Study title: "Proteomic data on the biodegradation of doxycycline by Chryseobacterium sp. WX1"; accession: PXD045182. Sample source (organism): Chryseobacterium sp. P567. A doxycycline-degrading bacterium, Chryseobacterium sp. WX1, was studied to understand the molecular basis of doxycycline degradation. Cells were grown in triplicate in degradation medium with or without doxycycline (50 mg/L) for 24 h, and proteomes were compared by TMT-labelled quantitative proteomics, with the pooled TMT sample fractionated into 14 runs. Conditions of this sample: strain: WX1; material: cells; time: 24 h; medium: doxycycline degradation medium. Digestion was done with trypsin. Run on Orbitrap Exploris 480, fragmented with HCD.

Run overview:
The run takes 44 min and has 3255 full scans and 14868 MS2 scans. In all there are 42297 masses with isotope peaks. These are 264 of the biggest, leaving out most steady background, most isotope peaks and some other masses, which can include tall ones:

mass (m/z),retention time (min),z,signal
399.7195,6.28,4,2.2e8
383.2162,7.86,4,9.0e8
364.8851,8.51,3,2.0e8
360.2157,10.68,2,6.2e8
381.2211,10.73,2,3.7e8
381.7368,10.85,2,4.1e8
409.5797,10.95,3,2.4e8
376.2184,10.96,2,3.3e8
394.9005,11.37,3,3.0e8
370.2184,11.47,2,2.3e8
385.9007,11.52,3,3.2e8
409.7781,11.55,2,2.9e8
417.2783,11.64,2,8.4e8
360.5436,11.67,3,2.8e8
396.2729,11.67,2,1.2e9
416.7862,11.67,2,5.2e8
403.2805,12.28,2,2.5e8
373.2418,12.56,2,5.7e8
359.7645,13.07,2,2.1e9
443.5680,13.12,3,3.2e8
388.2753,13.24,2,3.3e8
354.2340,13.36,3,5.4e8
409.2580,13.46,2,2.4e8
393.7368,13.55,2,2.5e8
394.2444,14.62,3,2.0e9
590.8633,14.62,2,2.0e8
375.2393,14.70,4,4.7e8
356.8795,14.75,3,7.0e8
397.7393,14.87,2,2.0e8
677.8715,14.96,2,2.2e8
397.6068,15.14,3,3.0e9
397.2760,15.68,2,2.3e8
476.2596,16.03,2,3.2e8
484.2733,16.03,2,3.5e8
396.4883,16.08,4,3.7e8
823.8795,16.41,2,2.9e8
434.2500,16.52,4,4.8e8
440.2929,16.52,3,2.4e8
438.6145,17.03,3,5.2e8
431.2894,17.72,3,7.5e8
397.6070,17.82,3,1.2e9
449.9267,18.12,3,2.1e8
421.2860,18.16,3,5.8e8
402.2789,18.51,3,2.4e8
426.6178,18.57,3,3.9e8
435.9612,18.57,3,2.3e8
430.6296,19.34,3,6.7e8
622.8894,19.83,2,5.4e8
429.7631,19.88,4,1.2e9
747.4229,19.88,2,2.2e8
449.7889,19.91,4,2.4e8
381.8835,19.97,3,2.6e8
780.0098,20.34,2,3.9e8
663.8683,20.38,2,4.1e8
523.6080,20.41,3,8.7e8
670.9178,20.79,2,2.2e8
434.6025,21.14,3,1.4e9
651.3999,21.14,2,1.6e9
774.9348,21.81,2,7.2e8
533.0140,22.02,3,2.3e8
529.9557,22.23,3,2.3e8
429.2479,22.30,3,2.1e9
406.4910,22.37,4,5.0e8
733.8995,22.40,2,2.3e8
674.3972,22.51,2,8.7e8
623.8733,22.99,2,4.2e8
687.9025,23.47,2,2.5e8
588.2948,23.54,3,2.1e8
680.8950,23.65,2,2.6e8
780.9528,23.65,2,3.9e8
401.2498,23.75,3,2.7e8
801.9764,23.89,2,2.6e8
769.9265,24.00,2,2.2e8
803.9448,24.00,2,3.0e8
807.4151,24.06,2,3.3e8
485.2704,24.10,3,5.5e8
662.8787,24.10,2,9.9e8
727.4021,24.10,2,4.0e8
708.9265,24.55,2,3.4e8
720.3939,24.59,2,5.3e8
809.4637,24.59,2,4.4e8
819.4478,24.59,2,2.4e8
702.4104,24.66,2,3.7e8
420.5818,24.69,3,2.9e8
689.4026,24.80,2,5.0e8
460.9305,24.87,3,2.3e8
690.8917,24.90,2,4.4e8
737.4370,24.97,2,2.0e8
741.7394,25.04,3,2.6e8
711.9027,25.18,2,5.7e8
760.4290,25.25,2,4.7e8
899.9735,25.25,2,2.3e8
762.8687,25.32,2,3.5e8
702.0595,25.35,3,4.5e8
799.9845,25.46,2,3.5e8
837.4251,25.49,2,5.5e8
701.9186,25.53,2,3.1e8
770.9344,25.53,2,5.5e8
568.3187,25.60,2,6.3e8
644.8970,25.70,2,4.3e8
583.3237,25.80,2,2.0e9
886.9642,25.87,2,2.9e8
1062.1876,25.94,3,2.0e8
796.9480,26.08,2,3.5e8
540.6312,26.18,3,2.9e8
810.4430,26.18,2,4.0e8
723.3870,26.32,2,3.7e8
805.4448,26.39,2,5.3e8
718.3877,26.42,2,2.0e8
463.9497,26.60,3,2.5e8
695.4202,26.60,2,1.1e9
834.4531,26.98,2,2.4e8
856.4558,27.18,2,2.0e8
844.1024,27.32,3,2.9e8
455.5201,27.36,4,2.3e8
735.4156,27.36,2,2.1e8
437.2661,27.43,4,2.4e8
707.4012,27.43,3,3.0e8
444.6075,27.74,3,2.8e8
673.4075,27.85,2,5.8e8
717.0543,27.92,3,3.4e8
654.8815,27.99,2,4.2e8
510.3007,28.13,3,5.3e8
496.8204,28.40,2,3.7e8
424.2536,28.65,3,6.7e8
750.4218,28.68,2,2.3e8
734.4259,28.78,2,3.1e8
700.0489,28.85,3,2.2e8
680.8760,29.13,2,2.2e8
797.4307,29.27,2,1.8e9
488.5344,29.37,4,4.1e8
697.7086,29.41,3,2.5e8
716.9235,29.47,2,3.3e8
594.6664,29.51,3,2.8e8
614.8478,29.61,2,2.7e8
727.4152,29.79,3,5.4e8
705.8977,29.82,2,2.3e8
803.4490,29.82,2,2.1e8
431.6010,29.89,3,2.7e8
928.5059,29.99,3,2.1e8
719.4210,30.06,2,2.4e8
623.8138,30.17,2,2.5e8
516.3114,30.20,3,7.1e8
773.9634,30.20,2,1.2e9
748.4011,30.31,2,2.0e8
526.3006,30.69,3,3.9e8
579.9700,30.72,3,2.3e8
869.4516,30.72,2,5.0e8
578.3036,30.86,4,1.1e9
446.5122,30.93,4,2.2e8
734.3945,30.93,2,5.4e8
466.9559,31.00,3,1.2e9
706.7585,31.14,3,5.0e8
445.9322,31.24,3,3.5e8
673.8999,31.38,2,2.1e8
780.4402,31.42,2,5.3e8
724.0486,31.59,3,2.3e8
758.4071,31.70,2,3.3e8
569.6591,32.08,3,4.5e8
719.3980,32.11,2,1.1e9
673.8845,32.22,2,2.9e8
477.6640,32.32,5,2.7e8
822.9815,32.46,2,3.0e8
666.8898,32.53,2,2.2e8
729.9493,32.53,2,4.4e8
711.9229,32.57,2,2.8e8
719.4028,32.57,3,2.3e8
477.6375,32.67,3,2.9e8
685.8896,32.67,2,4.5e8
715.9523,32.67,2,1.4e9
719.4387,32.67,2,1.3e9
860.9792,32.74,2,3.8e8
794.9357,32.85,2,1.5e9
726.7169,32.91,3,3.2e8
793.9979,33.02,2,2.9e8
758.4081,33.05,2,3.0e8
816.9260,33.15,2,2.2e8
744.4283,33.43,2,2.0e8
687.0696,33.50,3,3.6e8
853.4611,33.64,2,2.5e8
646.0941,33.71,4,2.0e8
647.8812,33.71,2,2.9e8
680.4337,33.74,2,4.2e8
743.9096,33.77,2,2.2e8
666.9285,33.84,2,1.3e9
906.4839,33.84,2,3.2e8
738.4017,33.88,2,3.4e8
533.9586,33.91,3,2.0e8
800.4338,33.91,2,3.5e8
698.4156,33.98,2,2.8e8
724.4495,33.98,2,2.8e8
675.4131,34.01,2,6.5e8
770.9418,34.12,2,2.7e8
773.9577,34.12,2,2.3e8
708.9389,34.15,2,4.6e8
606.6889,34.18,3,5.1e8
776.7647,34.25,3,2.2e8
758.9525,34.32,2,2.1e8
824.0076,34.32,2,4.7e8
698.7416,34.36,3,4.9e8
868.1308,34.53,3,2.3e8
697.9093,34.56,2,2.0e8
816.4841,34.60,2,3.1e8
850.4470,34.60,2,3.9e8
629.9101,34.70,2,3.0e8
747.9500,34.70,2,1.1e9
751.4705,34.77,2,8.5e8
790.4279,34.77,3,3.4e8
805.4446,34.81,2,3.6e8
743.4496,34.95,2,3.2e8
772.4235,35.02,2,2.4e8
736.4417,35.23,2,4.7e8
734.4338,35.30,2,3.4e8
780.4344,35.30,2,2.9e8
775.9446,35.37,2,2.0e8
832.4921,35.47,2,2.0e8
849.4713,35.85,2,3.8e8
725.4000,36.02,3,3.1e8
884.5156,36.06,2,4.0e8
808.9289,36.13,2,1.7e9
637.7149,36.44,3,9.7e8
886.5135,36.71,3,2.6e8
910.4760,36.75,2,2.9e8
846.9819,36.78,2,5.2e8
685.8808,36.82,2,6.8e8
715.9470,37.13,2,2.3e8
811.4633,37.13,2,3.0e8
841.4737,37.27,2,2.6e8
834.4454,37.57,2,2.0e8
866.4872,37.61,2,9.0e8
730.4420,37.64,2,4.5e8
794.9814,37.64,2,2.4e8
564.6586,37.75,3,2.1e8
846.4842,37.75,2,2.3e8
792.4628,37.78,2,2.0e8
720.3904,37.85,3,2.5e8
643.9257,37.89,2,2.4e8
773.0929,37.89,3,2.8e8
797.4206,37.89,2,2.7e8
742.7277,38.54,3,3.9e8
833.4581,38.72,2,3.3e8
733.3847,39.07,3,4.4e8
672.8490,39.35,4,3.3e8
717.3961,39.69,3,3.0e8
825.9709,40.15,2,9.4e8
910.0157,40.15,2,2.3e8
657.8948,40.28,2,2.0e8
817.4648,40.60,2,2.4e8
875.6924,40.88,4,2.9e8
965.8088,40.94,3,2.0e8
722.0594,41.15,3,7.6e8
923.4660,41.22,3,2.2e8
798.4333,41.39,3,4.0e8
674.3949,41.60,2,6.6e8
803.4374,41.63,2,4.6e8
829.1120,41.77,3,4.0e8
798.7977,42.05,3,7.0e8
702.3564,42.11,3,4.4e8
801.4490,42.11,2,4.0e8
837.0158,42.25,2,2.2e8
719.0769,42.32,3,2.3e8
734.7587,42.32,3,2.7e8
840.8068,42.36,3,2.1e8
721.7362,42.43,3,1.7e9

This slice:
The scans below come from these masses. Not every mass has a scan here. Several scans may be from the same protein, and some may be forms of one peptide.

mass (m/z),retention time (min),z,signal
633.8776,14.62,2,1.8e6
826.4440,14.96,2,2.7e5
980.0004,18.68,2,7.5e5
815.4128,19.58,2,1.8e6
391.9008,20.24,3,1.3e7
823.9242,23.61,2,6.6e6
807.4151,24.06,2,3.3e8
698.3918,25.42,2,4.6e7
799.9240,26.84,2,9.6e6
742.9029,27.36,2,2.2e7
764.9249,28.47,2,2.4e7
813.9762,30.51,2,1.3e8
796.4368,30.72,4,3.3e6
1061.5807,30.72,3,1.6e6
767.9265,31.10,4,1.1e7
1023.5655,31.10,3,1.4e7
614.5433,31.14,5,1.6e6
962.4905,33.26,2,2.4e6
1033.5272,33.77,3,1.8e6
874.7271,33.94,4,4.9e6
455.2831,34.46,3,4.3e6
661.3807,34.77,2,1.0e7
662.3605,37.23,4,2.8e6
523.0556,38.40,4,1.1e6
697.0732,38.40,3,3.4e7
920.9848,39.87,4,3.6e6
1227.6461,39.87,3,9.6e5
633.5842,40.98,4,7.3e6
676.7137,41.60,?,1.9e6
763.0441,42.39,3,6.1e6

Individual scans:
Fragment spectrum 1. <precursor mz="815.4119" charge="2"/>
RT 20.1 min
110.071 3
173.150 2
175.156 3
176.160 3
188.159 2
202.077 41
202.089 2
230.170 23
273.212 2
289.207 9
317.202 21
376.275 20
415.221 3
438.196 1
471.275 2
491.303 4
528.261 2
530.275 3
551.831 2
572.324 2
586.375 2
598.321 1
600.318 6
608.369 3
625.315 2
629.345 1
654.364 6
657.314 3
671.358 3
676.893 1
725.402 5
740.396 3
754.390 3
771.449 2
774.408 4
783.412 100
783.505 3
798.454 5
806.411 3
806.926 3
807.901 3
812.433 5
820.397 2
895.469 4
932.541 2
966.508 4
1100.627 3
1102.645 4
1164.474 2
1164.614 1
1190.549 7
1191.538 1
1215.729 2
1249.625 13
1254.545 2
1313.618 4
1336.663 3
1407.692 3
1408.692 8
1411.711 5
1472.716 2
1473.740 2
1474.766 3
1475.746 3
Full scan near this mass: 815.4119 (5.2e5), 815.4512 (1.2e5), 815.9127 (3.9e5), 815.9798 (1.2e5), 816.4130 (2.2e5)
Marked peaks: 376.275 y1; 491.303 y2; 654.364 y3; 725.402 y4; 812.433 y5; 1313.618 y10; 657.314 y10^2+; 317.202 b1; 471.275 b3; 600.318 b4; 671.358 b5; 1254.545 b10; 895.469 y6-64; 966.508 y7-64; 1249.625 y10-64; 625.315 y10-64^2+; 754.390 b6-64; 1190.549 b10-64; 289.207 a1; 572.324 a4; 783.412 precursor-64^2+; 806.411 precursor-18^2+; 230.170 cleaved tag
Ranking: {"[TMT6plex]-SPGEAM[Oxidation]SAYDK[TMT6plex]": 0.99}
Source protein: Tetratricopeptide repeat protein (EU348_01945, A0A411DI06, Chryseobacterium indologenes)

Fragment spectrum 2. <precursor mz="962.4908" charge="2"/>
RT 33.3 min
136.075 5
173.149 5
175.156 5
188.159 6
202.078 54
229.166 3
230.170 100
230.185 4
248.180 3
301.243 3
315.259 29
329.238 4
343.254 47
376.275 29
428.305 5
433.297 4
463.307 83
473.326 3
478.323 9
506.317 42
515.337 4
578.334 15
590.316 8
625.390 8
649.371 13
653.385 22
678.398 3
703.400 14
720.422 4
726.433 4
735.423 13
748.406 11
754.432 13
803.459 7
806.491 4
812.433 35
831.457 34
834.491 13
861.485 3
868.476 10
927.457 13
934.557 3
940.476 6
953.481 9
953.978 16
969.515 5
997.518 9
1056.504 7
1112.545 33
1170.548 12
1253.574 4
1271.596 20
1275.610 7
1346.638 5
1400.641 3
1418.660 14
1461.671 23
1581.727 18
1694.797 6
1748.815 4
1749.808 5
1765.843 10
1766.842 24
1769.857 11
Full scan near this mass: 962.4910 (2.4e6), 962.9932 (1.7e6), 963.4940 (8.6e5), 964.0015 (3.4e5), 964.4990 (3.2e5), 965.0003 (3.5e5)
Marked peaks: 376.275 y1; 463.307 y2; 578.334 y3; 649.371 y4; 812.433 y5; 927.457 y6; 1056.504 y7; 1170.548 y8; 1271.596 y9; 1418.660 y10; 1581.727 y11; 343.254 b1; 506.317 b2; 653.385 b3; 754.432 b4; 868.476 b5; 997.518 b6; 1112.545 b7; 1275.610 b8; 1346.638 b9; 1461.671 b10; 1253.574 y9-18; 1400.641 y10-18; 315.259 a1; 478.323 a2; 625.390 a3; 726.433 a4; 953.481 precursor-18^2+; 953.978 precursor-17^2+; 136.075 imm. Y; 230.170 cleaved tag
Ranking: {"[TMT6plex]-LYFTNEDYAN[Deamidated]SK[TMT6plex]": 0.99}
Source protein: Tetratricopeptide repeat protein (EU348_01945, A0A411DI06, Chryseobacterium indologenes)

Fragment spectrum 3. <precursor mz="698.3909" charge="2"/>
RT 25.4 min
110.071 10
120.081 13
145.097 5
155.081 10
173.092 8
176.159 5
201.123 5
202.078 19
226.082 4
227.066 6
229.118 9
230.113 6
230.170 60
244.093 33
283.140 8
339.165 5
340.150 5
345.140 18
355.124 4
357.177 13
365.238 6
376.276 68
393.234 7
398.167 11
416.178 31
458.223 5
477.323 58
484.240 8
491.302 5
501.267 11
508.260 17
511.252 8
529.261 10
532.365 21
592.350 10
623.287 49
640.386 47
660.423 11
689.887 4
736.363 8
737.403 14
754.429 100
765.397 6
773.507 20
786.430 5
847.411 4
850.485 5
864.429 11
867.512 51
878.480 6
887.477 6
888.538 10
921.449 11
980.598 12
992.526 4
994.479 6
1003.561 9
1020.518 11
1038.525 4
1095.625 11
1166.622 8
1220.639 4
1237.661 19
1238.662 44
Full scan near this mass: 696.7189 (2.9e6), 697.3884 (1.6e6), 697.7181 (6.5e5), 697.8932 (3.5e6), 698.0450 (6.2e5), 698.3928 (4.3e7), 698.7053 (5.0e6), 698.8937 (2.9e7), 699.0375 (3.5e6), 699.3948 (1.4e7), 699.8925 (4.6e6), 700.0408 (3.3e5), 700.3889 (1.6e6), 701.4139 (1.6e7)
Marked peaks: 376.276 y1; 477.323 y2; 640.386 y3; 754.429 y4; 867.512 y5; 980.598 y6; 1095.625 y7; 173.092 b2; 416.178 b4; 529.261 b5; 737.403 y4-17; 850.485 y5-17; 155.081 b2-18; 283.140 b3-18; 398.167 b4-18; 511.252 b5-18; 145.097 a2; 501.267 a5; 201.123 int. DL-28; 229.118 int. DL; 230.113 int. TQ; 244.093 int. QD; 345.140 int. TQD; 357.177 int. QDL; 458.223 int. TQDL; 230.170 cleaved tag
Ranking: {"ATQDLINYTK[TMT6plex]": 0.99}
Source protein: Tetratricopeptide repeat protein (EU348_01945, A0A411DI06, Chryseobacterium indologenes)

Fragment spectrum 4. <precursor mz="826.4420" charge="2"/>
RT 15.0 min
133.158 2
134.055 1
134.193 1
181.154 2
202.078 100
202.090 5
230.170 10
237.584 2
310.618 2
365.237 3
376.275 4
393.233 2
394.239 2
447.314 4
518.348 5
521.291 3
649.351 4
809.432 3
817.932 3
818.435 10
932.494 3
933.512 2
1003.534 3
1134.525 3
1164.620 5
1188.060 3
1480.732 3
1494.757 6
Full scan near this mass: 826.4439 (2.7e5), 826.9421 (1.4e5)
Marked peaks: 376.275 y1; 447.314 y2; 518.348 y3; 932.494 y7; 1003.534 y8; 393.233 b1; 521.291 b2; 649.351 b3; 1134.525 b8; 365.237 a1; 817.932 precursor-17^2+; 230.170 cleaved tag
Ranking: {"[TMT6plex]-YQQAGNNEAAK[TMT6plex]": 0.99}
Source protein: Tetratricopeptide repeat protein (EU348_01945, A0A411DI06, Chryseobacterium indologenes)

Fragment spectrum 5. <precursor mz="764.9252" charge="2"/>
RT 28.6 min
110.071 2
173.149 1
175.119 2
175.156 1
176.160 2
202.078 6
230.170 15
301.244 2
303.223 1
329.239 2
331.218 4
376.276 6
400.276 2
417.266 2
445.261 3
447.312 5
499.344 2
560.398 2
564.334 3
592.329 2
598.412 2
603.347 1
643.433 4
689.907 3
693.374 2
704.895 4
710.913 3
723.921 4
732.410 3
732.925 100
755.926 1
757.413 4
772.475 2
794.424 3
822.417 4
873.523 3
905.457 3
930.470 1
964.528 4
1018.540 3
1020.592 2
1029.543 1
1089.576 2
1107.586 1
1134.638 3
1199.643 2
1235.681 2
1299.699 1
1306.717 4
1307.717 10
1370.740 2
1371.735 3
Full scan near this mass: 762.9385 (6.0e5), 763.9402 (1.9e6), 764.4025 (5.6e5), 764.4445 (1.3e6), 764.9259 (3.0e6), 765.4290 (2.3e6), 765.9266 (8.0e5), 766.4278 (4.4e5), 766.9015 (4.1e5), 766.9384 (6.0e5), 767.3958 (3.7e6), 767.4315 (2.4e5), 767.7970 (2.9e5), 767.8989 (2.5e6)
Marked peaks: no ion series assigned
Ranking: none found

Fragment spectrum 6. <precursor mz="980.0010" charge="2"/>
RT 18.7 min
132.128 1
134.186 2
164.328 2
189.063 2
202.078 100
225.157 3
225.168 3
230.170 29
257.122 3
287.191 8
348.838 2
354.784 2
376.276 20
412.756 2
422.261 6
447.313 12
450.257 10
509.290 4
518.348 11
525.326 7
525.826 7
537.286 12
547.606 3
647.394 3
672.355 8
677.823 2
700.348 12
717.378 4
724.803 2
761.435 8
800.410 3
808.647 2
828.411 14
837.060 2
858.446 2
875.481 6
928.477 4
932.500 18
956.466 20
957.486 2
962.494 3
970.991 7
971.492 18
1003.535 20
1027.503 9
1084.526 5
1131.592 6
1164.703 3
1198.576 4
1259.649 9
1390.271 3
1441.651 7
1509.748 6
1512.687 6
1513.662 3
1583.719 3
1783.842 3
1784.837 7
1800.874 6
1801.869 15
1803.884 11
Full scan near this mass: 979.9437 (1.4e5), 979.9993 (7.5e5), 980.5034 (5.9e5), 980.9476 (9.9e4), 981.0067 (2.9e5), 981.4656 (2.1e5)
Compared with scan 4, this peptide measures about 307.12 Da heavier. Recurring here: scan 4's y1, y2, y3, y7 and y8. Shifted by that mass: scan 4's b1 to 700.348 (b4 here), b2 to 828.411 (b5 here), b3 to 956.466 (b6 here), b8 to 1441.651 (b11 here).
Marked peaks: 376.276 y1; 447.313 y2; 518.348 y3; 647.394 y4; 761.435 y5; 875.481 y6; 932.500 y7; 1003.535 y8; 1131.592 y9; 1259.649 y10; 1509.748 y12; 287.191 b1; 450.257 b2; 537.286 b3; 700.348 b4; 828.411 b5; 956.466 b6; 1027.503 b7; 1084.526 b8; 1198.576 b9; 1441.651 b11; 1512.687 b12; 1583.719 b13; 858.446 y6-17; 422.261 a2; 509.290 a3; 672.355 a4; 800.410 a5; 928.477 a6; 970.991 precursor-18^2+; 971.492 precursor-17^2+; 257.122 int. QQ; 230.170 cleaved tag
Ranking: {"[TMT6plex]-GYSYQQAGNNEAAK[TMT6plex]": 0.99}
Source protein: Tetratricopeptide repeat protein (EU348_01945, A0A411DI06, Chryseobacterium indologenes)

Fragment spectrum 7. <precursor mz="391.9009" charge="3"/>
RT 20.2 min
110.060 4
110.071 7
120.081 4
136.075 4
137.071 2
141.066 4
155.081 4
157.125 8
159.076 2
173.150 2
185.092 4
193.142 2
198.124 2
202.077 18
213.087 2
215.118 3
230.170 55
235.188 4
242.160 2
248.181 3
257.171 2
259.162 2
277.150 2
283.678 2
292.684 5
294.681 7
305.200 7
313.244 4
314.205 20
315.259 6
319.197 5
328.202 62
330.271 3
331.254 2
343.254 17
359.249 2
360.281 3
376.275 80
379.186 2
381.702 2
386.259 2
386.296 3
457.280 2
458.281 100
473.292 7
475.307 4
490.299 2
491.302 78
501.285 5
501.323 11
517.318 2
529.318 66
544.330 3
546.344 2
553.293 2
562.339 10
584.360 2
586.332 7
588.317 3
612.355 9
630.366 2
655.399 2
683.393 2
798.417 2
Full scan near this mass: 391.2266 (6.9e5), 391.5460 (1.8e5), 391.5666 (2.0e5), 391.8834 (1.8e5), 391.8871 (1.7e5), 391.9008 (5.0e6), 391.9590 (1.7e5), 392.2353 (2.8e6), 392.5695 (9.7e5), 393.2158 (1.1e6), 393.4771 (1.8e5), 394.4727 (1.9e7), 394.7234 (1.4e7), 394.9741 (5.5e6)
Marked peaks: 376.275 y1; 491.302 y2; 562.339 y3; 343.254 b1; 458.281 b2; 529.318 b3; 612.355 b4; 683.393 b5; 798.417 b6; 359.249 y1-17; 473.292 y2-18; 544.330 y3-18; 315.259 a1; 501.323 a3; 584.360 a4; 655.399 a5; 137.071 int. AT[Dehydrated]-18; 155.081 int. AT[Dehydrated]; 230.170 cleaved tag
Ranking: {"[TMT6plex]-IDAT[Dehydrated]ADK[TMT6plex]": 0.90}
Source protein: YtxH domain-containing protein (EU348_19530, A0A411DSD3, Chryseobacterium indologenes)

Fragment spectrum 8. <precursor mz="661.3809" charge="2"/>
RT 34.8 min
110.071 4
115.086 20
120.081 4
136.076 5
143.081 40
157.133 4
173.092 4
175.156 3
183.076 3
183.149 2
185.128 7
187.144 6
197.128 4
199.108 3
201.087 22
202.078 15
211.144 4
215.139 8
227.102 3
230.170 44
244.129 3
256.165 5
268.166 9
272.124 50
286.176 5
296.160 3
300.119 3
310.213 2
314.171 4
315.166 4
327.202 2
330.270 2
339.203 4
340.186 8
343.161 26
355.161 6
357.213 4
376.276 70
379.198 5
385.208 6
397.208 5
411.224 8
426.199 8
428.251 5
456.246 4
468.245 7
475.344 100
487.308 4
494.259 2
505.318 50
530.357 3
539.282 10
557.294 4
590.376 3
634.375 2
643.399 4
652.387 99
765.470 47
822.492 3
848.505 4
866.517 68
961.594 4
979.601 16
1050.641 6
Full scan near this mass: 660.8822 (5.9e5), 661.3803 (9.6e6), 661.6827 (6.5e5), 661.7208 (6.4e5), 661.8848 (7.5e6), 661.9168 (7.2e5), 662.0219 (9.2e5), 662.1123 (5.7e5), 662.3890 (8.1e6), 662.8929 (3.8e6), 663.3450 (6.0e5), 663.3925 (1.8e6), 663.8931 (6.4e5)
Marked peaks: 376.276 y1; 505.318 y2; 652.387 y3; 765.470 y4; 866.517 y5; 979.601 y6; 1050.641 y7; 143.081 b2; 272.124 b3; 343.161 b4; 456.246 b5; 557.294 b6; 487.308 y2-18; 634.375 y3-18; 848.505 y5-18; 961.594 y6-18; 539.282 b6-18; 115.086 a2; 244.129 a3; 315.166 a4; 428.251 a5; 157.133 int. AL-28; 173.092 int. AE-28; 183.076 int. AE-18; 185.128 int. AL; 187.144 int. LT-28; 197.128 int. LT-18; 201.087 int. AE; 215.139 int. LT; 268.166 int. ALT-18; 286.176 int. ALT; 296.160 int. EAL-18; 314.171 int. EAL; 385.208 int. AEAL; 120.081 imm. F; 230.170 cleaved tag
Ranking: {"AAEALTLFEK[TMT6plex]": 0.99}
Source protein: Tetratricopeptide repeat protein (EU348_01945, A0A411DI06, Chryseobacterium indologenes)

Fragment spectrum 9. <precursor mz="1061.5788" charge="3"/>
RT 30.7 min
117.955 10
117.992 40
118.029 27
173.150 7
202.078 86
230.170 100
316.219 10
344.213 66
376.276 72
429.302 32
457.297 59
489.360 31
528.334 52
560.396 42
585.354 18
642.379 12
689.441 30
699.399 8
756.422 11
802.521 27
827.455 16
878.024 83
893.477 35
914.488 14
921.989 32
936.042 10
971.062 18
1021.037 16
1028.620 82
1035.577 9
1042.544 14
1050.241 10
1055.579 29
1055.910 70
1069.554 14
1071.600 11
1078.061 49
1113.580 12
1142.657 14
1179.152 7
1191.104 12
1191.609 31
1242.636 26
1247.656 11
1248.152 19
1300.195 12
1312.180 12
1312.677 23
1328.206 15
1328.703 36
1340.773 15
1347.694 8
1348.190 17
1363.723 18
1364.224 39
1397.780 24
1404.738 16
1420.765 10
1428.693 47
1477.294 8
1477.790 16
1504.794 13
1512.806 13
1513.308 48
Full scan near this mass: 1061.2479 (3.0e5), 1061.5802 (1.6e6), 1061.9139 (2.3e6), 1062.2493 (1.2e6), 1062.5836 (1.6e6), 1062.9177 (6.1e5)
Marked peaks: 376.276 y1; 489.360 y2; 560.396 y3; 689.441 y4; 802.521 y5; 1028.620 y7; 1142.657 y8; 1340.773 y10; 1397.780 y11; 878.024 y12^2+; 971.062 y14^2+; 1035.577 y15^2+; 1328.206 y23^2+; 1363.723 y24^2+; 344.213 b1; 457.297 b2; 528.334 b3; 585.354 b4; 642.379 b5; 699.399 b6; 756.422 b7; 827.455 b8; 914.488 b9; 1042.544 b10; 1113.580 b11; 1242.636 b12; 1428.693 b14; 893.477 b15^2+; 921.989 b16^2+; 1021.037 b18^2+; 1078.061 b19^2+; 1191.104 b21^2+; 1247.656 b22^2+; 1312.180 b23^2+; 1347.694 b24^2+; 1069.554 b19-17^2+; 316.219 a1; 429.302 a2; 1055.579 precursor-18^3+; 1055.910 precursor-17^3+; 230.170 cleaved tag; 1191.609 b21^2+ isotope; 1248.152 b22^2+ isotope; 1312.677 b23^2+ isotope; 1328.703 y23^2+ isotope; 1348.190 b24^2+ isotope; 1364.224 y24^2+ isotope
Ranking: {"[TMT6plex]-NIAGGGGASQAEADK[TMT6plex]GPTNPEIEALK[TMT6plex]": 0.99}
Source protein: Tetratricopeptide repeat protein (EU348_01945, A0A411DI06, Chryseobacterium indologenes)

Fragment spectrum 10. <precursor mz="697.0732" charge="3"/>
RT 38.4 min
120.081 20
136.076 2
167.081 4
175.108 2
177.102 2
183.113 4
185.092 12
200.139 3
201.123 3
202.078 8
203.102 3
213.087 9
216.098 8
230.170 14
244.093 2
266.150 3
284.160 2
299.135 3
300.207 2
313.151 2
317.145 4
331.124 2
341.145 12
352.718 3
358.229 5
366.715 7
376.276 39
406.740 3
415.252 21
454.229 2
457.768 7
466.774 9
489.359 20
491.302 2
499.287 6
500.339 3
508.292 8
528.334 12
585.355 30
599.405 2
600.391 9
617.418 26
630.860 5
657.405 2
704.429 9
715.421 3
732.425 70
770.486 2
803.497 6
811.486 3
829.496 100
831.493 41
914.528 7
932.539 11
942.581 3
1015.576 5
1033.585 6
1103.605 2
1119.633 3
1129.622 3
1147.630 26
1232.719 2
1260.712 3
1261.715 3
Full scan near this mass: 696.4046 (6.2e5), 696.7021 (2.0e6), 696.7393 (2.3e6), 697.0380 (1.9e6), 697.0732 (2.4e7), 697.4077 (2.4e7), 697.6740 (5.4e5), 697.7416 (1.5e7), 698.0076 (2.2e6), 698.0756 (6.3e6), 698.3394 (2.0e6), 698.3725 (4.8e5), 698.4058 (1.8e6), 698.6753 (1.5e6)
Marked peaks: 376.276 y1; 489.359 y2; 617.418 y3; 829.496 y5; 942.581 y6; 358.229 b1; 415.252 b2; 528.334 b3; 585.355 b4; 732.425 b5; 831.493 b6; 932.539 b7; 1033.585 b8; 1147.630 b9; 1260.712 b10; 599.405 y3-18; 600.391 y3-17; 715.421 y4-17; 811.486 y5-18; 406.740 y5-17^2+; 914.528 b7-18; 1015.576 b8-18; 1129.622 b9-18; 500.339 a3; 704.429 a5; 803.497 a6; 1119.633 a9; 1232.719 a10; 175.108 int. TT-28; 183.113 int. VT-18; 185.092 int. PD-28; 201.123 int. VT; 203.102 int. TT; 213.087 int. PD; 216.098 int. TN; 244.093 int. DQ; 299.135 int. TTN-18; 317.145 int. TTN; 341.145 int. PDQ; 454.229 int. IPDQ; 120.081 imm. F; 230.170 cleaved tag; 1261.715 b10 isotope
Ranking: {"[TMT6plex]-QGIGFVTTNIPDQLK[TMT6plex]": 0.99}
Source protein: Glycerophosphodiester phosphodiesterase (EU348_17105, A0A411DR12, Chryseobacterium indologenes)

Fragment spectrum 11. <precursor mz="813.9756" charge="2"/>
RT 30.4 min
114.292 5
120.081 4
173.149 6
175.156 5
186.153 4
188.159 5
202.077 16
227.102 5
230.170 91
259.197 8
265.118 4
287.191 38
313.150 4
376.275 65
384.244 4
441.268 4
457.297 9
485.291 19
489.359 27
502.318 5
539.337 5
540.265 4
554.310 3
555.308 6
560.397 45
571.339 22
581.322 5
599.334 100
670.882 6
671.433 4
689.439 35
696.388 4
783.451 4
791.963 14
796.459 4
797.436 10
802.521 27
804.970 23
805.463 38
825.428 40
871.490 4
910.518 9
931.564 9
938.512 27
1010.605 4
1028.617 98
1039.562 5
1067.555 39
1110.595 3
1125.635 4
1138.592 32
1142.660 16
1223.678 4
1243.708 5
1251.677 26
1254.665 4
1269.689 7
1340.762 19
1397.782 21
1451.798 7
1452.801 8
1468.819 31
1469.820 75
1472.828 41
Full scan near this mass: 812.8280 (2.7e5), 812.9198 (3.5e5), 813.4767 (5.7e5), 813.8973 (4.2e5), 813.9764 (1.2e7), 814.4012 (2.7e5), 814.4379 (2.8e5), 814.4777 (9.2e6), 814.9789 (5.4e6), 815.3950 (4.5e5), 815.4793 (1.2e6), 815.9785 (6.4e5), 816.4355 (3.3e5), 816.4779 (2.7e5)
Against scan 9, the neutral mass is about 1555.78 Da lighter. The peaks in common include that scan's y1, y2, y3, y4, y5, y7, y8 and y10.
Marked peaks: 376.275 y1; 489.359 y2; 560.397 y3; 689.439 y4; 802.521 y5; 931.564 y6; 1028.617 y7; 1142.660 y8; 1243.708 y9; 1340.762 y10; 670.882 y10^2+; 287.191 b1; 384.244 b2; 485.291 b3; 599.334 b4; 696.388 b5; 825.428 b6; 938.512 b7; 1067.555 b8; 1138.592 b9; 1251.677 b10; 671.433 y4-18; 1010.605 y7-18; 1125.635 y8-17; 581.322 b4-18; 259.197 a1; 457.297 a3; 571.339 a4; 797.436 a6; 910.518 a7; 1039.562 a8; 1110.595 a9; 1223.678 a10; 804.970 precursor-18^2+; 805.463 precursor-17^2+; 227.102 int. PE; 313.150 int. PTN; 540.265 int. PEIEA; 230.170 cleaved tag
Ranking: {"[TMT6plex]-GPTNPEIEALK[TMT6plex]": 0.99}
Source protein: Tetratricopeptide repeat protein (EU348_01945, A0A411DI06, Chryseobacterium indologenes)

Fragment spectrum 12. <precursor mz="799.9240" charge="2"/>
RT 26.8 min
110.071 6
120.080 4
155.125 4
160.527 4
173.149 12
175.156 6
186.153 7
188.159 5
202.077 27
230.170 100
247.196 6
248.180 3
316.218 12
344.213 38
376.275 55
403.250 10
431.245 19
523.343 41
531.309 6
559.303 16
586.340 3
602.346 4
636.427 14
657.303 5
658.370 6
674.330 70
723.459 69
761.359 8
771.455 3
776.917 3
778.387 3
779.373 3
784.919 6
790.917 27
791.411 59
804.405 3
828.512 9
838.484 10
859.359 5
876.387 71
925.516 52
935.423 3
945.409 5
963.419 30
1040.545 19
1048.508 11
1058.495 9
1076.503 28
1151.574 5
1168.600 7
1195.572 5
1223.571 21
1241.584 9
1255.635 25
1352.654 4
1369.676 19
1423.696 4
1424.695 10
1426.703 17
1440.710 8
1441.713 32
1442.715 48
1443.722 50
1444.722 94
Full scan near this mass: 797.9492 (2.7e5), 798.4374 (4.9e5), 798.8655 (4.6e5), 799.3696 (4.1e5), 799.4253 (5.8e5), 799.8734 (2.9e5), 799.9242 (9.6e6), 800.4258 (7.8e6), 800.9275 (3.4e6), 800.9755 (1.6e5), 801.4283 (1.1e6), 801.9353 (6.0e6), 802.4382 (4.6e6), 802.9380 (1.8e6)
Marked peaks: 376.275 y1; 523.343 y2; 636.427 y3; 723.459 y4; 838.484 y5; 925.516 y6; 1040.545 y7; 1168.600 y8; 1255.635 y9; 344.213 b1; 431.245 b2; 559.303 b3; 674.330 b4; 761.359 b5; 876.387 b6; 963.419 b7; 1076.503 b8; 1223.571 b9; 1151.574 y8-17; 657.303 b4-17; 859.359 b6-17; 945.409 b7-18; 1058.495 b8-18; 316.218 a1; 403.250 a2; 531.309 a3; 935.423 a7; 1048.508 a8; 1195.572 a9; 790.917 precursor-18^2+; 791.411 precursor-17^2+; 120.080 imm. F; 230.170 cleaved tag
Ranking: {"[TMT6plex]-NSQDSDSLFK[TMT6plex]": 0.99}
Source protein: Tetratricopeptide repeat protein (EU348_01945, A0A411DI06, Chryseobacterium indologenes)

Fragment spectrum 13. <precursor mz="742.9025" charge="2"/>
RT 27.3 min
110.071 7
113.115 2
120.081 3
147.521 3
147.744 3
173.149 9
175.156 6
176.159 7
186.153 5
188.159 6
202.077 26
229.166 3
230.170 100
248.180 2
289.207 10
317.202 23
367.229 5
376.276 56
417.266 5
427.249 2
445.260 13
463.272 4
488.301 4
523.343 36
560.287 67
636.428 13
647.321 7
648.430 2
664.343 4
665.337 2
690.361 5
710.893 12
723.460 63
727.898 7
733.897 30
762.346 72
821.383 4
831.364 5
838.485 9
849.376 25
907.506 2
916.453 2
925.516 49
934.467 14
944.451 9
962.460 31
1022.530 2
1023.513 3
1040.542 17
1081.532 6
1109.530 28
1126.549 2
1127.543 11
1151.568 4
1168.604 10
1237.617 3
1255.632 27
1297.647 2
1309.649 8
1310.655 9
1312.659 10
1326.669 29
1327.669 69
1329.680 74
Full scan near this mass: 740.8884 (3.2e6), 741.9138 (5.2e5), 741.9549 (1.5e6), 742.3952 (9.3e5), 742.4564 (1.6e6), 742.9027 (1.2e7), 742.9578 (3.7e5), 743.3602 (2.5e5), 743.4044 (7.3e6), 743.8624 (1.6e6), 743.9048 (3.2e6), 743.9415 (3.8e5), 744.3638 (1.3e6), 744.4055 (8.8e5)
Against scan 12, this peptide measures about 114.04 Da lighter. The peaks in common include scan 12's y1, y2, y3, y4, y5, y6, y7 and y8. Shifted by that mass: scan 12's b2 to 317.202 (b1 here), b3 to 445.260 (b2 here), b4 to 560.287 (b3 here), b5 to 647.321 (b4 here), b6 to 762.346 (b5 here).
Marked peaks: 376.276 y1; 523.343 y2; 636.428 y3; 723.460 y4; 838.485 y5; 925.516 y6; 1040.542 y7; 1168.604 y8; 317.202 b1; 445.260 b2; 560.287 b3; 647.321 b4; 762.346 b5; 849.376 b6; 962.460 b7; 1109.530 b8; 907.506 y6-18; 1022.530 y7-18; 1023.513 y7-17; 1151.568 y8-17; 427.249 b2-18; 831.364 b6-18; 944.451 b7-18; 289.207 a1; 417.266 a2; 821.383 a6; 934.467 a7; 1081.532 a8; 733.897 precursor-18^2+; 120.081 imm. F; 230.170 cleaved tag
Ranking: {"[TMT6plex]-SQDSDSLFK[TMT6plex]": 0.99}
Source protein: Tetratricopeptide repeat protein (EU348_01945, A0A411DI06, Chryseobacterium indologenes)

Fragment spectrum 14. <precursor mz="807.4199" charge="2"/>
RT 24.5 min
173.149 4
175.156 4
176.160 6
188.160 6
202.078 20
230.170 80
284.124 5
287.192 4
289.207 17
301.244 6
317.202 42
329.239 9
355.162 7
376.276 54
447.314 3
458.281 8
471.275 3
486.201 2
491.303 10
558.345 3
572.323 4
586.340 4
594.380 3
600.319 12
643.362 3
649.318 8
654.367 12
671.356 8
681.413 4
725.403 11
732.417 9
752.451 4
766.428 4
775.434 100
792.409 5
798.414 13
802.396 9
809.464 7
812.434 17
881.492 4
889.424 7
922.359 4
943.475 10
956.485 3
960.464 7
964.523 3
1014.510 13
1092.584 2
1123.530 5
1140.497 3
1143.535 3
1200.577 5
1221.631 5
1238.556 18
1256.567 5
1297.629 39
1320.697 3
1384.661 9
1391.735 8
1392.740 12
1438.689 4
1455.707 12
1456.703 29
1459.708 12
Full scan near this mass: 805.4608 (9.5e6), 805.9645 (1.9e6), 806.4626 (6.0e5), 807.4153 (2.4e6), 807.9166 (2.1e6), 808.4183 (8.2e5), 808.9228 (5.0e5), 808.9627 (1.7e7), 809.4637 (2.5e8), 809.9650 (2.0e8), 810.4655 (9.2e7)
Compared with scan 1, this peptide measures about 15.98 Da lighter. Shared peaks include that scan's b3, b4, b5, y1, y2, y3, y4 and y5. Moved by the same mass, divided by the ion's charge: that scan's b10 to 1238.556, y10 to 1297.629, y10^2+ to 649.318.
Marked peaks: 376.276 y1; 491.303 y2; 654.367 y3; 725.403 y4; 812.434 y5; 943.475 y6; 1014.510 y7; 1200.577 y9; 1297.629 y10; 649.318 y10^2+; 317.202 b1; 471.275 b3; 600.319 b4; 671.356 b5; 802.396 b6; 889.424 b7; 960.464 b8; 1123.530 b9; 1238.556 b10; 289.207 a1; 572.323 a4; 643.362 a5; 798.414 precursor-18^2+; 284.124 int. PGE; 355.162 int. PGEA; 486.201 int. PGEAM; 230.170 cleaved tag
Ranking: {"[TMT6plex]-SPGEAMSAYDK[TMT6plex]": 0.90}
Source protein: Tetratricopeptide repeat protein (EU348_01945, A0A411DI06, Chryseobacterium indologenes)

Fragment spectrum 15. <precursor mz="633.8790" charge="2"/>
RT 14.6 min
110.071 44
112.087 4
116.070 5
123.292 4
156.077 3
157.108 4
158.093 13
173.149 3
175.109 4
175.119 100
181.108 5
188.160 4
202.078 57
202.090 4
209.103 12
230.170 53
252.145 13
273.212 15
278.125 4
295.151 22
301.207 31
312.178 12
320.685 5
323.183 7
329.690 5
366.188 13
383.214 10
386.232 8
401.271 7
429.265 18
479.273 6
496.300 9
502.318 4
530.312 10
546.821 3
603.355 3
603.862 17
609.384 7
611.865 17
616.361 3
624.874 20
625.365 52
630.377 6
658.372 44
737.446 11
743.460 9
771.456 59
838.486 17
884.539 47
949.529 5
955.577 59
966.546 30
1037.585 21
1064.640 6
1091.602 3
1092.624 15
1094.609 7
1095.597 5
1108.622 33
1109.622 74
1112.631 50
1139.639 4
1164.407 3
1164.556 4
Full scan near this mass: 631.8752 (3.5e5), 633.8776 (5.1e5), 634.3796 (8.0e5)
Marked peaks: 175.119 y1; 312.178 y2; 383.214 y3; 496.300 y4; 609.384 y5; 737.446 y6; 838.486 y7; 966.546 y8; 301.207 b1; 429.265 b2; 530.312 b3; 658.372 b4; 771.456 b5; 884.539 b6; 955.577 b7; 546.821 b8^2+; 157.108 y1-18; 158.093 y1-17; 295.151 y2-17; 366.188 y3-17; 479.273 y4-17; 949.529 y8-17; 273.212 a1; 401.271 a2; 502.318 a3; 630.377 a4; 743.460 a5; 624.874 precursor-18^2+; 625.365 precursor-17^2+; 181.108 int. AH-28; 209.103 int. AH; 110.071 imm. H; 112.087 imm. R-17; 230.170 cleaved tag
Ranking: {"[TMT6plex]-AQTQIIAHR": 0.99}
Source protein: Glycerophosphodiester phosphodiesterase (EU348_17105, A0A411DR12, Chryseobacterium indologenes)

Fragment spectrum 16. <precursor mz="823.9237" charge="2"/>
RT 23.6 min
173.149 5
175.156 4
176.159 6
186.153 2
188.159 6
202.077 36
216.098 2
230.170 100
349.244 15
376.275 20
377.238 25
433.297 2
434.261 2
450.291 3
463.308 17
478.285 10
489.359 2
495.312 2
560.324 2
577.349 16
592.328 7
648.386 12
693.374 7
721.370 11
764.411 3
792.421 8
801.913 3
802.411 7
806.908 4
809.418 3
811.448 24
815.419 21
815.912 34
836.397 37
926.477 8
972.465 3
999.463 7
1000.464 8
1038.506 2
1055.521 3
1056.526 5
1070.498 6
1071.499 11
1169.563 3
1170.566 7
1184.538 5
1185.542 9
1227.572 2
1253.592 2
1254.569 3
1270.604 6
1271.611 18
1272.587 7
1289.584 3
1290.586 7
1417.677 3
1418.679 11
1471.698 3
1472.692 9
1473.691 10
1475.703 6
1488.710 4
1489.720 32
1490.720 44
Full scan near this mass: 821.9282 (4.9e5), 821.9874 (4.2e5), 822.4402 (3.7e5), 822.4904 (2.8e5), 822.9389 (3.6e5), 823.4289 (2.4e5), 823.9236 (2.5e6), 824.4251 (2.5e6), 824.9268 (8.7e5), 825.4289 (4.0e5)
Compared with scan 2, this peptide measures about 277.13 Da lighter. Shared peaks include that scan's y1 and y2. Shifted by that mass: that scan's b10 to 1184.538 (b8 here).
Marked peaks: 376.275 y1; 463.308 y2; 577.349 y3; 648.386 y4; 811.448 y5; 926.477 y6; 1055.521 y7; 1169.563 y8; 1270.604 y9; 377.238 b1; 478.285 b2; 592.328 b3; 721.370 b4; 836.397 b5; 999.463 b6; 1070.498 b7; 1184.538 b8; 560.324 y3-17; 1253.592 y9-17; 349.244 a1; 450.291 a2; 693.374 a4; 230.170 cleaved tag; 1000.464 b6 isotope
Ranking: {"[TMT6plex]-FTNEDYANSK[TMT6plex]": 0.99}
Source protein: Tetratricopeptide repeat protein (EU348_01945, A0A411DI06, Chryseobacterium indologenes)

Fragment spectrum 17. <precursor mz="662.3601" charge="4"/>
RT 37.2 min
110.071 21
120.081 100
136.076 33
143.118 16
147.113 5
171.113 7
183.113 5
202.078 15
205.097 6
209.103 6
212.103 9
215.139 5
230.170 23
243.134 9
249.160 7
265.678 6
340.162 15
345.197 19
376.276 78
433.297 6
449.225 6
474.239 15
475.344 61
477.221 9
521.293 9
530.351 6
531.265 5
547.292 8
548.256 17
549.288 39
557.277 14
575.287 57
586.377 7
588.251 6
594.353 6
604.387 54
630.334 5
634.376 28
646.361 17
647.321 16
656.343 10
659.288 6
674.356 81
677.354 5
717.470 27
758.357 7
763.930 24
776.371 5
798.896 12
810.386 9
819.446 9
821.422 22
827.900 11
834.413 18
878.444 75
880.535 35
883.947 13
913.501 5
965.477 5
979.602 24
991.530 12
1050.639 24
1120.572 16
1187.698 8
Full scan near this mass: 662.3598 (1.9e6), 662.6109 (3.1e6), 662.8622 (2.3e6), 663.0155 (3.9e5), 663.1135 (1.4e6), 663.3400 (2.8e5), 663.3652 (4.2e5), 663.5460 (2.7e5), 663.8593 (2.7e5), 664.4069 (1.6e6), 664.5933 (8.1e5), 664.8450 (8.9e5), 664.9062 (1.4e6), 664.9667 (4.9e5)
Marked peaks: 376.276 y1; 475.344 y2; 604.387 y3; 717.470 y4; 880.535 y5; 979.602 y6; 1050.639 y7; 1187.698 y8; 594.353 y8^2+; 763.930 y11^2+; 913.501 y14^2+; 345.197 b1; 474.239 b2; 575.287 b3; 674.356 b4; 821.422 b5; 878.444 b6; 991.530 b7; 1120.572 b8; 798.896 b12^2+; 834.413 b13^2+; 883.947 b14^2+; 965.477 b15^2+; 586.377 y3-18; 819.446 y12-18^2+; 557.277 b3-18; 656.343 b4-18; 547.292 a3; 646.361 a4; 143.118 int. GI-28; 171.113 int. GI; 205.097 int. FG; 209.103 int. HA; 212.103 int. PN; 215.139 int. IE-28; 243.134 int. IE; 340.162 int. PNQ; 477.221 int. PNQH; 548.256 int. PNQHA; 647.321 int. PNQHAV; 110.071 imm. H; 120.081 imm. F; 136.076 imm. Y; 230.170 cleaved tag
Ranking: {"[TMT6plex]-DETVFGIEPNQHAVYLEVK[TMT6plex]": 0.99}
Source protein: Large ribosomal subunit protein uL4 (rplD, A0A1Z3W7D2, Chryseobacterium indologenes)

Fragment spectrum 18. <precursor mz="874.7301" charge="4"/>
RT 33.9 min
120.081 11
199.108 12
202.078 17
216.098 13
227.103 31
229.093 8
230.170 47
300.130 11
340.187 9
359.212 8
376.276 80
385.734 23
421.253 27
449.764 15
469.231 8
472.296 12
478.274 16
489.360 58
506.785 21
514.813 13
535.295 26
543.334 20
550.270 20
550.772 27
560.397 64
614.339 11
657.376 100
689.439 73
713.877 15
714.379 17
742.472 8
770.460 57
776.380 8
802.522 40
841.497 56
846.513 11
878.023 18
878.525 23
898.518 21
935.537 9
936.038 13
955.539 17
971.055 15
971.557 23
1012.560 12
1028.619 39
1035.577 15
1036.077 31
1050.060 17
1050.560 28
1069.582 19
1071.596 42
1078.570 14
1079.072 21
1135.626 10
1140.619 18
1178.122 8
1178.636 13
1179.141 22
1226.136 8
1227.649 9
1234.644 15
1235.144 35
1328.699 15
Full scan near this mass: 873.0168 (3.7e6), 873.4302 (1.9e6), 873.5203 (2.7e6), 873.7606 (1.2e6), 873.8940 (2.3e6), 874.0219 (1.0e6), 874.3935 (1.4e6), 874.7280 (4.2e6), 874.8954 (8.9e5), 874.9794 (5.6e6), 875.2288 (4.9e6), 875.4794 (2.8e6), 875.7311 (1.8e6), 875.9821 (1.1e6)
Against scan 9, this peptide measures about 313.18 Da heavier. Shared peaks include scan 9's y2, y3, y4, y5, y7, y12^2+, y14^2+ and y15^2+. Shifted by that mass: scan 9's b1 to 657.376 (b4 here), b2 to 770.460 (b5 here), b3 to 841.497 (b6 here), b4 to 898.518 (b7 here), b5 to 955.539 (b8 here).
Marked peaks: 376.276 y1; 489.360 y2; 560.397 y3; 689.439 y4; 802.522 y5; 1028.619 y7; 514.813 y7^2+; 878.023 y12^2+; 935.537 y13^2+; 971.055 y14^2+; 1035.577 y15^2+; 1178.636 y18^2+; 359.212 b1; 472.296 b2; 543.334 b3; 657.376 b4; 770.460 b5; 841.497 b6; 898.518 b7; 955.539 b8; 1012.560 b9; 1069.582 b10; 1140.619 b11; 1227.649 b12; 1050.060 b18^2+; 1078.570 b19^2+; 1234.644 b22^2+; 1226.136 b22-17^2+; 199.108 int. PT; 216.098 int. SQ; 227.103 int. PE; 229.093 int. GGGG; 340.187 int. PEI; 469.231 int. PEIE; 230.170 cleaved tag; 878.525 y12^2+ isotope; 936.038 y13^2+ isotope; 971.557 y14^2+ isotope; 1036.077 y15^2+ isotope; 1050.560 b18^2+ isotope; 1079.072 b19^2+ isotope; 1179.141 y18^2+ isotope; 1235.144 b22^2+ isotope
Ranking: {"[TMT6plex]-ELANIAGGGGASQAEADK[TMT6plex]GPTNPEIEALK[TMT6plex]": 0.99}
Source protein: Tetratricopeptide repeat protein (EU348_01945, A0A411DI06, Chryseobacterium indologenes)

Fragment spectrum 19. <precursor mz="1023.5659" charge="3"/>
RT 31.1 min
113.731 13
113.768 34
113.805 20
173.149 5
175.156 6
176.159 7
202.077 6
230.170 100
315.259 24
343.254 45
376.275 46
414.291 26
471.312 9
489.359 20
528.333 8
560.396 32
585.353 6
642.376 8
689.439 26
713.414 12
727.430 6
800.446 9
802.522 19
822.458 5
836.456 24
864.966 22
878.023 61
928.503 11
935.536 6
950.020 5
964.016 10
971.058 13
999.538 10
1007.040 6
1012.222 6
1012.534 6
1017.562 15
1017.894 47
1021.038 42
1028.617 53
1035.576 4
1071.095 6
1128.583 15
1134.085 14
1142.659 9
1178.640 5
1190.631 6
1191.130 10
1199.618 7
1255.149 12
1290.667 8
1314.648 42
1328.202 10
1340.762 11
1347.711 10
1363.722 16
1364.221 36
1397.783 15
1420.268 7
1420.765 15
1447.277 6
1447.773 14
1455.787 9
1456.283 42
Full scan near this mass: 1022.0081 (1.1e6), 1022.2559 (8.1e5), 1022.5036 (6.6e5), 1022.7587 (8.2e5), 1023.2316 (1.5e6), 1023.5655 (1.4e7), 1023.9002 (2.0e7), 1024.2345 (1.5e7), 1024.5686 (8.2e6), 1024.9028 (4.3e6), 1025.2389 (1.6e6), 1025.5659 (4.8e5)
Against scan 9, the neutral mass is about 114.04 Da lighter. Shared peaks include scan 9's y8, y10, y11, y12^2+, y14^2+, y15^2+, y23^2+ and y24^2+. Shifted by that mass: scan 9's b2 to 343.254 (b1 here), b3 to 414.291 (b2 here), b4 to 471.312 (b3 here), b5 to 528.333 (b4 here), b6 to 585.353 (b5 here).
Marked peaks: 376.275 y1; 489.359 y2; 560.396 y3; 689.439 y4; 802.522 y5; 1028.617 y7; 1142.659 y8; 1340.762 y10; 1397.783 y11; 878.023 y12^2+; 935.536 y13^2+; 971.058 y14^2+; 1035.576 y15^2+; 1071.095 y16^2+; 1178.640 y18^2+; 1328.202 y23^2+; 1363.722 y24^2+; 343.254 b1; 414.291 b2; 471.312 b3; 528.333 b4; 585.353 b5; 642.376 b6; 713.414 b7; 800.446 b8; 928.503 b9; 999.538 b10; 1128.583 b11; 1199.618 b12; 1314.648 b13; 836.456 b14^2+; 864.966 b15^2+; 964.016 b17^2+; 1021.038 b18^2+; 1134.085 b20^2+; 1190.631 b21^2+; 1255.149 b22^2+; 1290.667 b23^2+; 1012.534 b18-17^2+; 315.259 a1; 1017.562 precursor-18^3+; 1017.894 precursor-17^3+; 230.170 cleaved tag; 1191.130 b21^2+ isotope; 1364.221 y24^2+ isotope
Ranking: {"[TMT6plex]-IAGGGGASQAEADK[TMT6plex]GPTNPEIEALK[TMT6plex]": 0.99}
Source protein: Tetratricopeptide repeat protein (EU348_01945, A0A411DI06, Chryseobacterium indologenes)

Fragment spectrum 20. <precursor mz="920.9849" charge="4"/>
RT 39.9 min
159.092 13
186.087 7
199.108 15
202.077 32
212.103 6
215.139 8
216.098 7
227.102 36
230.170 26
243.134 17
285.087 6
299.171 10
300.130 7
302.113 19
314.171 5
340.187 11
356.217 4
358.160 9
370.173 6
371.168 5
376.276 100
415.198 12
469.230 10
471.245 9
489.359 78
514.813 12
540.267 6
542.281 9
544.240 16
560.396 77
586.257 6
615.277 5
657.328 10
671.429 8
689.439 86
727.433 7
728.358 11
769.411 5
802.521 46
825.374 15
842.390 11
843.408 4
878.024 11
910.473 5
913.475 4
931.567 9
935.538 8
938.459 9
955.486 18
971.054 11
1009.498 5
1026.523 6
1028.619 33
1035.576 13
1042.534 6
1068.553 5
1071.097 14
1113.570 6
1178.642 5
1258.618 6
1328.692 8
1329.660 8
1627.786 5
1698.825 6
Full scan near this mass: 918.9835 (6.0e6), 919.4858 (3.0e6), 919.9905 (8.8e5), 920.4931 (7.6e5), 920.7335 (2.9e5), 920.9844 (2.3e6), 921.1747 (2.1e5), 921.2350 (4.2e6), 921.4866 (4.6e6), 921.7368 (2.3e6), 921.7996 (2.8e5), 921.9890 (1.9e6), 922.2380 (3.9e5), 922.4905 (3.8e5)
Against scan 18, the neutral mass is about 185.02 Da heavier. Recurring here: that scan's y5, y7, y7^2+, y12^2+, y13^2+, y14^2+, y15^2+ and y18^2+. Shifted by that mass: scan 18's b1 to 544.240 (b4 here), b2 to 657.328 (b5 here), b3 to 728.358 (b6 here), b5 to 955.486 (b8 here), b6 to 1026.523 (b9 here).
Marked peaks: 376.276 y1; 489.359 y2; 560.396 y3; 689.439 y4; 802.521 y5; 931.567 y6; 1028.619 y7; 514.813 y7^2+; 878.024 y12^2+; 935.538 y13^2+; 971.054 y14^2+; 1035.576 y15^2+; 1071.097 y16^2+; 1178.642 y18^2+; 302.113 b2; 415.198 b3; 544.240 b4; 657.328 b5; 728.358 b6; 955.486 b8; 1026.523 b9; 671.429 y4-18; 825.374 b7-17; 938.459 b8-17; 1009.498 b9-17; 186.087 int. AN; 199.108 int. PT; 212.103 int. NP; 215.139 int. LE-28; 216.098 int. SQ; 227.102 int. PE; 243.134 int. LE; 299.171 int. LAN; 314.171 int. ELA; 340.187 int. PEI; 356.217 int. LEL; 358.160 int. DLE; 370.173 int. GPTN; 469.230 int. PEIE; 471.245 int. DLEL; 540.267 int. PEIEA; 159.092 imm. W; 230.170 cleaved tag
Ranking: {"WDLELANIAGGGGASQAEADK[TMT6plex]GPTNPEIEALK[TMT6plex]": 0.99}
Source protein: Tetratricopeptide repeat protein (EU348_01945, A0A411DI06, Chryseobacterium indologenes)

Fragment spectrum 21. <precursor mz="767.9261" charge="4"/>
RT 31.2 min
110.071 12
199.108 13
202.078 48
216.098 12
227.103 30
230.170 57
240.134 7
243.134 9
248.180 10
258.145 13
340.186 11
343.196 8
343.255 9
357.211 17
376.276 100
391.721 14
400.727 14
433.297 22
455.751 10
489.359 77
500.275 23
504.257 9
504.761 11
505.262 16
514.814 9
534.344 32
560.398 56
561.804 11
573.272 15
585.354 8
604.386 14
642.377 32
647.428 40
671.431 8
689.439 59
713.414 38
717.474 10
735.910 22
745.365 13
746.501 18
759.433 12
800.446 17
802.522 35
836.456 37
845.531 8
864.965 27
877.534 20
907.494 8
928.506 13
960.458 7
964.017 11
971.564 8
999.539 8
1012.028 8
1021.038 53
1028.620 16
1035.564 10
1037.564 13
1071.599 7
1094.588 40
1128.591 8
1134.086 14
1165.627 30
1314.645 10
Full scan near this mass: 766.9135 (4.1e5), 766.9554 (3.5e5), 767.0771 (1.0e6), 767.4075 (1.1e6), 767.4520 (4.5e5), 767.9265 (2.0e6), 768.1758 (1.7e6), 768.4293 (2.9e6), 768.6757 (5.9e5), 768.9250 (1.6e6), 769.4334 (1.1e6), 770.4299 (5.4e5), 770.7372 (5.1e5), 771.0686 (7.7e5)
The same neutral mass as scan 19, at another charge and at about the same time. Shared peaks include that scan's b18^2+, b20^2+, y1, y2, y3, y4, y5 and y7.
Marked peaks: 376.276 y1; 489.359 y2; 560.398 y3; 689.439 y4; 802.522 y5; 1028.620 y7; 514.814 y7^2+; 343.255 b1; 585.354 b5; 642.377 b6; 713.414 b7; 800.446 b8; 928.506 b9; 999.539 b10; 1128.591 b11; 1314.645 b13; 836.456 b14^2+; 864.965 b15^2+; 964.017 b17^2+; 1021.038 b18^2+; 1134.086 b20^2+; 671.431 y4-18; 1012.028 b18-18^2+; 199.108 int. PT; 216.098 int. SQ; 227.103 int. PE; 243.134 int. EI; 340.186 int. PEI; 230.170 cleaved tag
Ranking: {"[TMT6plex]-IAGGGGASQAEADK[TMT6plex]GPTNPEIEALK[TMT6plex]": 0.99}
Source protein: Tetratricopeptide repeat protein (EU348_01945, A0A411DI06, Chryseobacterium indologenes)

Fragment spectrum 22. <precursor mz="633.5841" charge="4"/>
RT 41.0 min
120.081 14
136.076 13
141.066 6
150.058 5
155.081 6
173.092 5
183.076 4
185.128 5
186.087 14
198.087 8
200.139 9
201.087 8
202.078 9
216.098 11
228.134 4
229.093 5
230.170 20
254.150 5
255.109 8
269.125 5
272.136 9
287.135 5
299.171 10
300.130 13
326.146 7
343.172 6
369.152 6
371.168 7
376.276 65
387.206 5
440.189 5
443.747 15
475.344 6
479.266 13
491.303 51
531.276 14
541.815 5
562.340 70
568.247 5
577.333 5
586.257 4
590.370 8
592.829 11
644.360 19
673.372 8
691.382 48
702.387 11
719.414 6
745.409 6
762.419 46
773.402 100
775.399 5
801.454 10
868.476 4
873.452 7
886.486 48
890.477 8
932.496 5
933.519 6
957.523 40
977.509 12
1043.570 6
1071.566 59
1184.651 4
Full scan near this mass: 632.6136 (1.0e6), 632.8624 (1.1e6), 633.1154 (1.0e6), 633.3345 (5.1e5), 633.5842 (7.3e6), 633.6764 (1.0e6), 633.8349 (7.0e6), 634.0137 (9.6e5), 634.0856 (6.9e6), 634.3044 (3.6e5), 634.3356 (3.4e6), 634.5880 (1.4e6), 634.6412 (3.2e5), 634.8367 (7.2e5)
Marked peaks: 376.276 y1; 491.303 y2; 562.340 y3; 691.382 y4; 762.419 y5; 890.477 y6; 977.509 y7; 531.276 b2; 644.360 b3; 773.402 b4; 886.486 b5; 957.523 b6; 1071.566 b7; 1184.651 b8; 673.372 y4-18; 873.452 y6-17; 868.476 b5-18; 745.409 a4; 1043.570 a7; 173.092 int. AE-28; 183.076 int. AE-18; 185.128 int. LA; 186.087 int. AN; 198.087 int. SQ-18; 200.139 int. NI-28; 201.087 int. AE; 216.098 int. SQ; 228.134 int. NI; 229.093 int. GGGG; 269.125 int. ASQ-18; 287.135 int. ASQ; 299.171 int. LAN; 230.170 cleaved tag
Ranking: {"[TMT6plex]-WDLELANIAGGGGASQAEADK[TMT6plex]": 0.99}
Source protein: Tetratricopeptide repeat protein (EU348_01945, A0A411DI06, Chryseobacterium indologenes)

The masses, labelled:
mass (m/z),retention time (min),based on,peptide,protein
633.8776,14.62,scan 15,[TMT6plex]-AQTQIIAHR,Glycerophosphodiester phosphodiesterase (A0A411DR12)
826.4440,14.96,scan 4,[TMT6plex]-YQQAGNNEAAK[TMT6plex],Tetratricopeptide repeat protein (A0A411DI06)
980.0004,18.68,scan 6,[TMT6plex]-GYSYQQAGNNEAAK[TMT6plex],Tetratricopeptide repeat protein (A0A411DI06)
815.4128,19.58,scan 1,[TMT6plex]-SPGEAM[Oxidation]SAYDK[TMT6plex],Tetratricopeptide repeat protein (A0A411DI06)
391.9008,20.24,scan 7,[TMT6plex]-IDAT[Dehydrated]ADK[TMT6plex],YtxH domain-containing protein (A0A411DSD3)
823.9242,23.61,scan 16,[TMT6plex]-FTNEDYANSK[TMT6plex],Tetratricopeptide repeat protein (A0A411DI06)
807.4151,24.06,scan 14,[TMT6plex]-SPGEAMSAYDK[TMT6plex],Tetratricopeptide repeat protein (A0A411DI06)
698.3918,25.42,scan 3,ATQDLINYTK[TMT6plex],Tetratricopeptide repeat protein (A0A411DI06)
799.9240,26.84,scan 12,[TMT6plex]-NSQDSDSLFK[TMT6plex],Tetratricopeptide repeat protein (A0A411DI06)
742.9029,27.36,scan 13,[TMT6plex]-SQDSDSLFK[TMT6plex],Tetratricopeptide repeat protein (A0A411DI06)
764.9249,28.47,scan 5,no label,-
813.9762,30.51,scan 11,[TMT6plex]-GPTNPEIEALK[TMT6plex],Tetratricopeptide repeat protein (A0A411DI06)
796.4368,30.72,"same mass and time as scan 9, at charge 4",[TMT6plex]-NIAGGGGASQAEADK[TMT6plex]GPTNPEIEALK[TMT6plex],Tetratricopeptide repeat protein (A0A411DI06)
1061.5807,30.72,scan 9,[TMT6plex]-NIAGGGGASQAEADK[TMT6plex]GPTNPEIEALK[TMT6plex],Tetratricopeptide repeat protein (A0A411DI06)
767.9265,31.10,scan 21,[TMT6plex]-IAGGGGASQAEADK[TMT6plex]GPTNPEIEALK[TMT6plex],Tetratricopeptide repeat protein (A0A411DI06)
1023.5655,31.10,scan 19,[TMT6plex]-IAGGGGASQAEADK[TMT6plex]GPTNPEIEALK[TMT6plex],Tetratricopeptide repeat protein (A0A411DI06)
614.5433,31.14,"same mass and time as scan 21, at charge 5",[TMT6plex]-IAGGGGASQAEADK[TMT6plex]GPTNPEIEALK[TMT6plex],Tetratricopeptide repeat protein (A0A411DI06)
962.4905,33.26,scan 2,[TMT6plex]-LYFTNEDYAN[Deamidated]SK[TMT6plex],Tetratricopeptide repeat protein (A0A411DI06)
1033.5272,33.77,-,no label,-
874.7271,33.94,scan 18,[TMT6plex]-ELANIAGGGGASQAEADK[TMT6plex]GPTNPEIEALK[TMT6plex],Tetratricopeptide repeat protein (A0A411DI06)
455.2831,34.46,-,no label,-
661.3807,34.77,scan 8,AAEALTLFEK[TMT6plex],Tetratricopeptide repeat protein (A0A411DI06)
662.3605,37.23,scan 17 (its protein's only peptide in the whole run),[TMT6plex]-DETVFGIEPNQHAVYLEVK[TMT6plex],rplD (rests on one peptide)
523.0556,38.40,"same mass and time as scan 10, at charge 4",[TMT6plex]-QGIGFVTTNIPDQLK[TMT6plex],Glycerophosphodiester phosphodiesterase (A0A411DR12)
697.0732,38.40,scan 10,[TMT6plex]-QGIGFVTTNIPDQLK[TMT6plex],Glycerophosphodiester phosphodiesterase (A0A411DR12)
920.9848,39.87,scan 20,WDLELANIAGGGGASQAEADK[TMT6plex]GPTNPEIEALK[TMT6plex],Tetratricopeptide repeat protein (A0A411DI06)
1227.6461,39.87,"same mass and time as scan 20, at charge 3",WDLELANIAGGGGASQAEADK[TMT6plex]GPTNPEIEALK[TMT6plex],Tetratricopeptide repeat protein (A0A411DI06)
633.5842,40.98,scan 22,[TMT6plex]-WDLELANIAGGGGASQAEADK[TMT6plex],Tetratricopeptide repeat protein (A0A411DI06)
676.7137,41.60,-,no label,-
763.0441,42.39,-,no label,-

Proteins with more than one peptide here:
- Scans 1, 2, 3, 4, 6, 8, 9, 11, 12, 13, 14, 16, 18, 19, 20, 21 and 22: 15 peptides of Tetratricopeptide repeat protein (EU348_01945, A0A411DI06, Chryseobacterium indologenes). These scans cover residues 135-144, 184-194, 256-265, 280-291, 388-419, 425-434 and 470-483 of its 550 residues.
- Scans 10 and 15: 2 peptides of Glycerophosphodiester phosphodiesterase (EU348_17105, A0A411DR12, Chryseobacterium indologenes). These scans cover residues 18-26 and 232-246 of its 248 residues.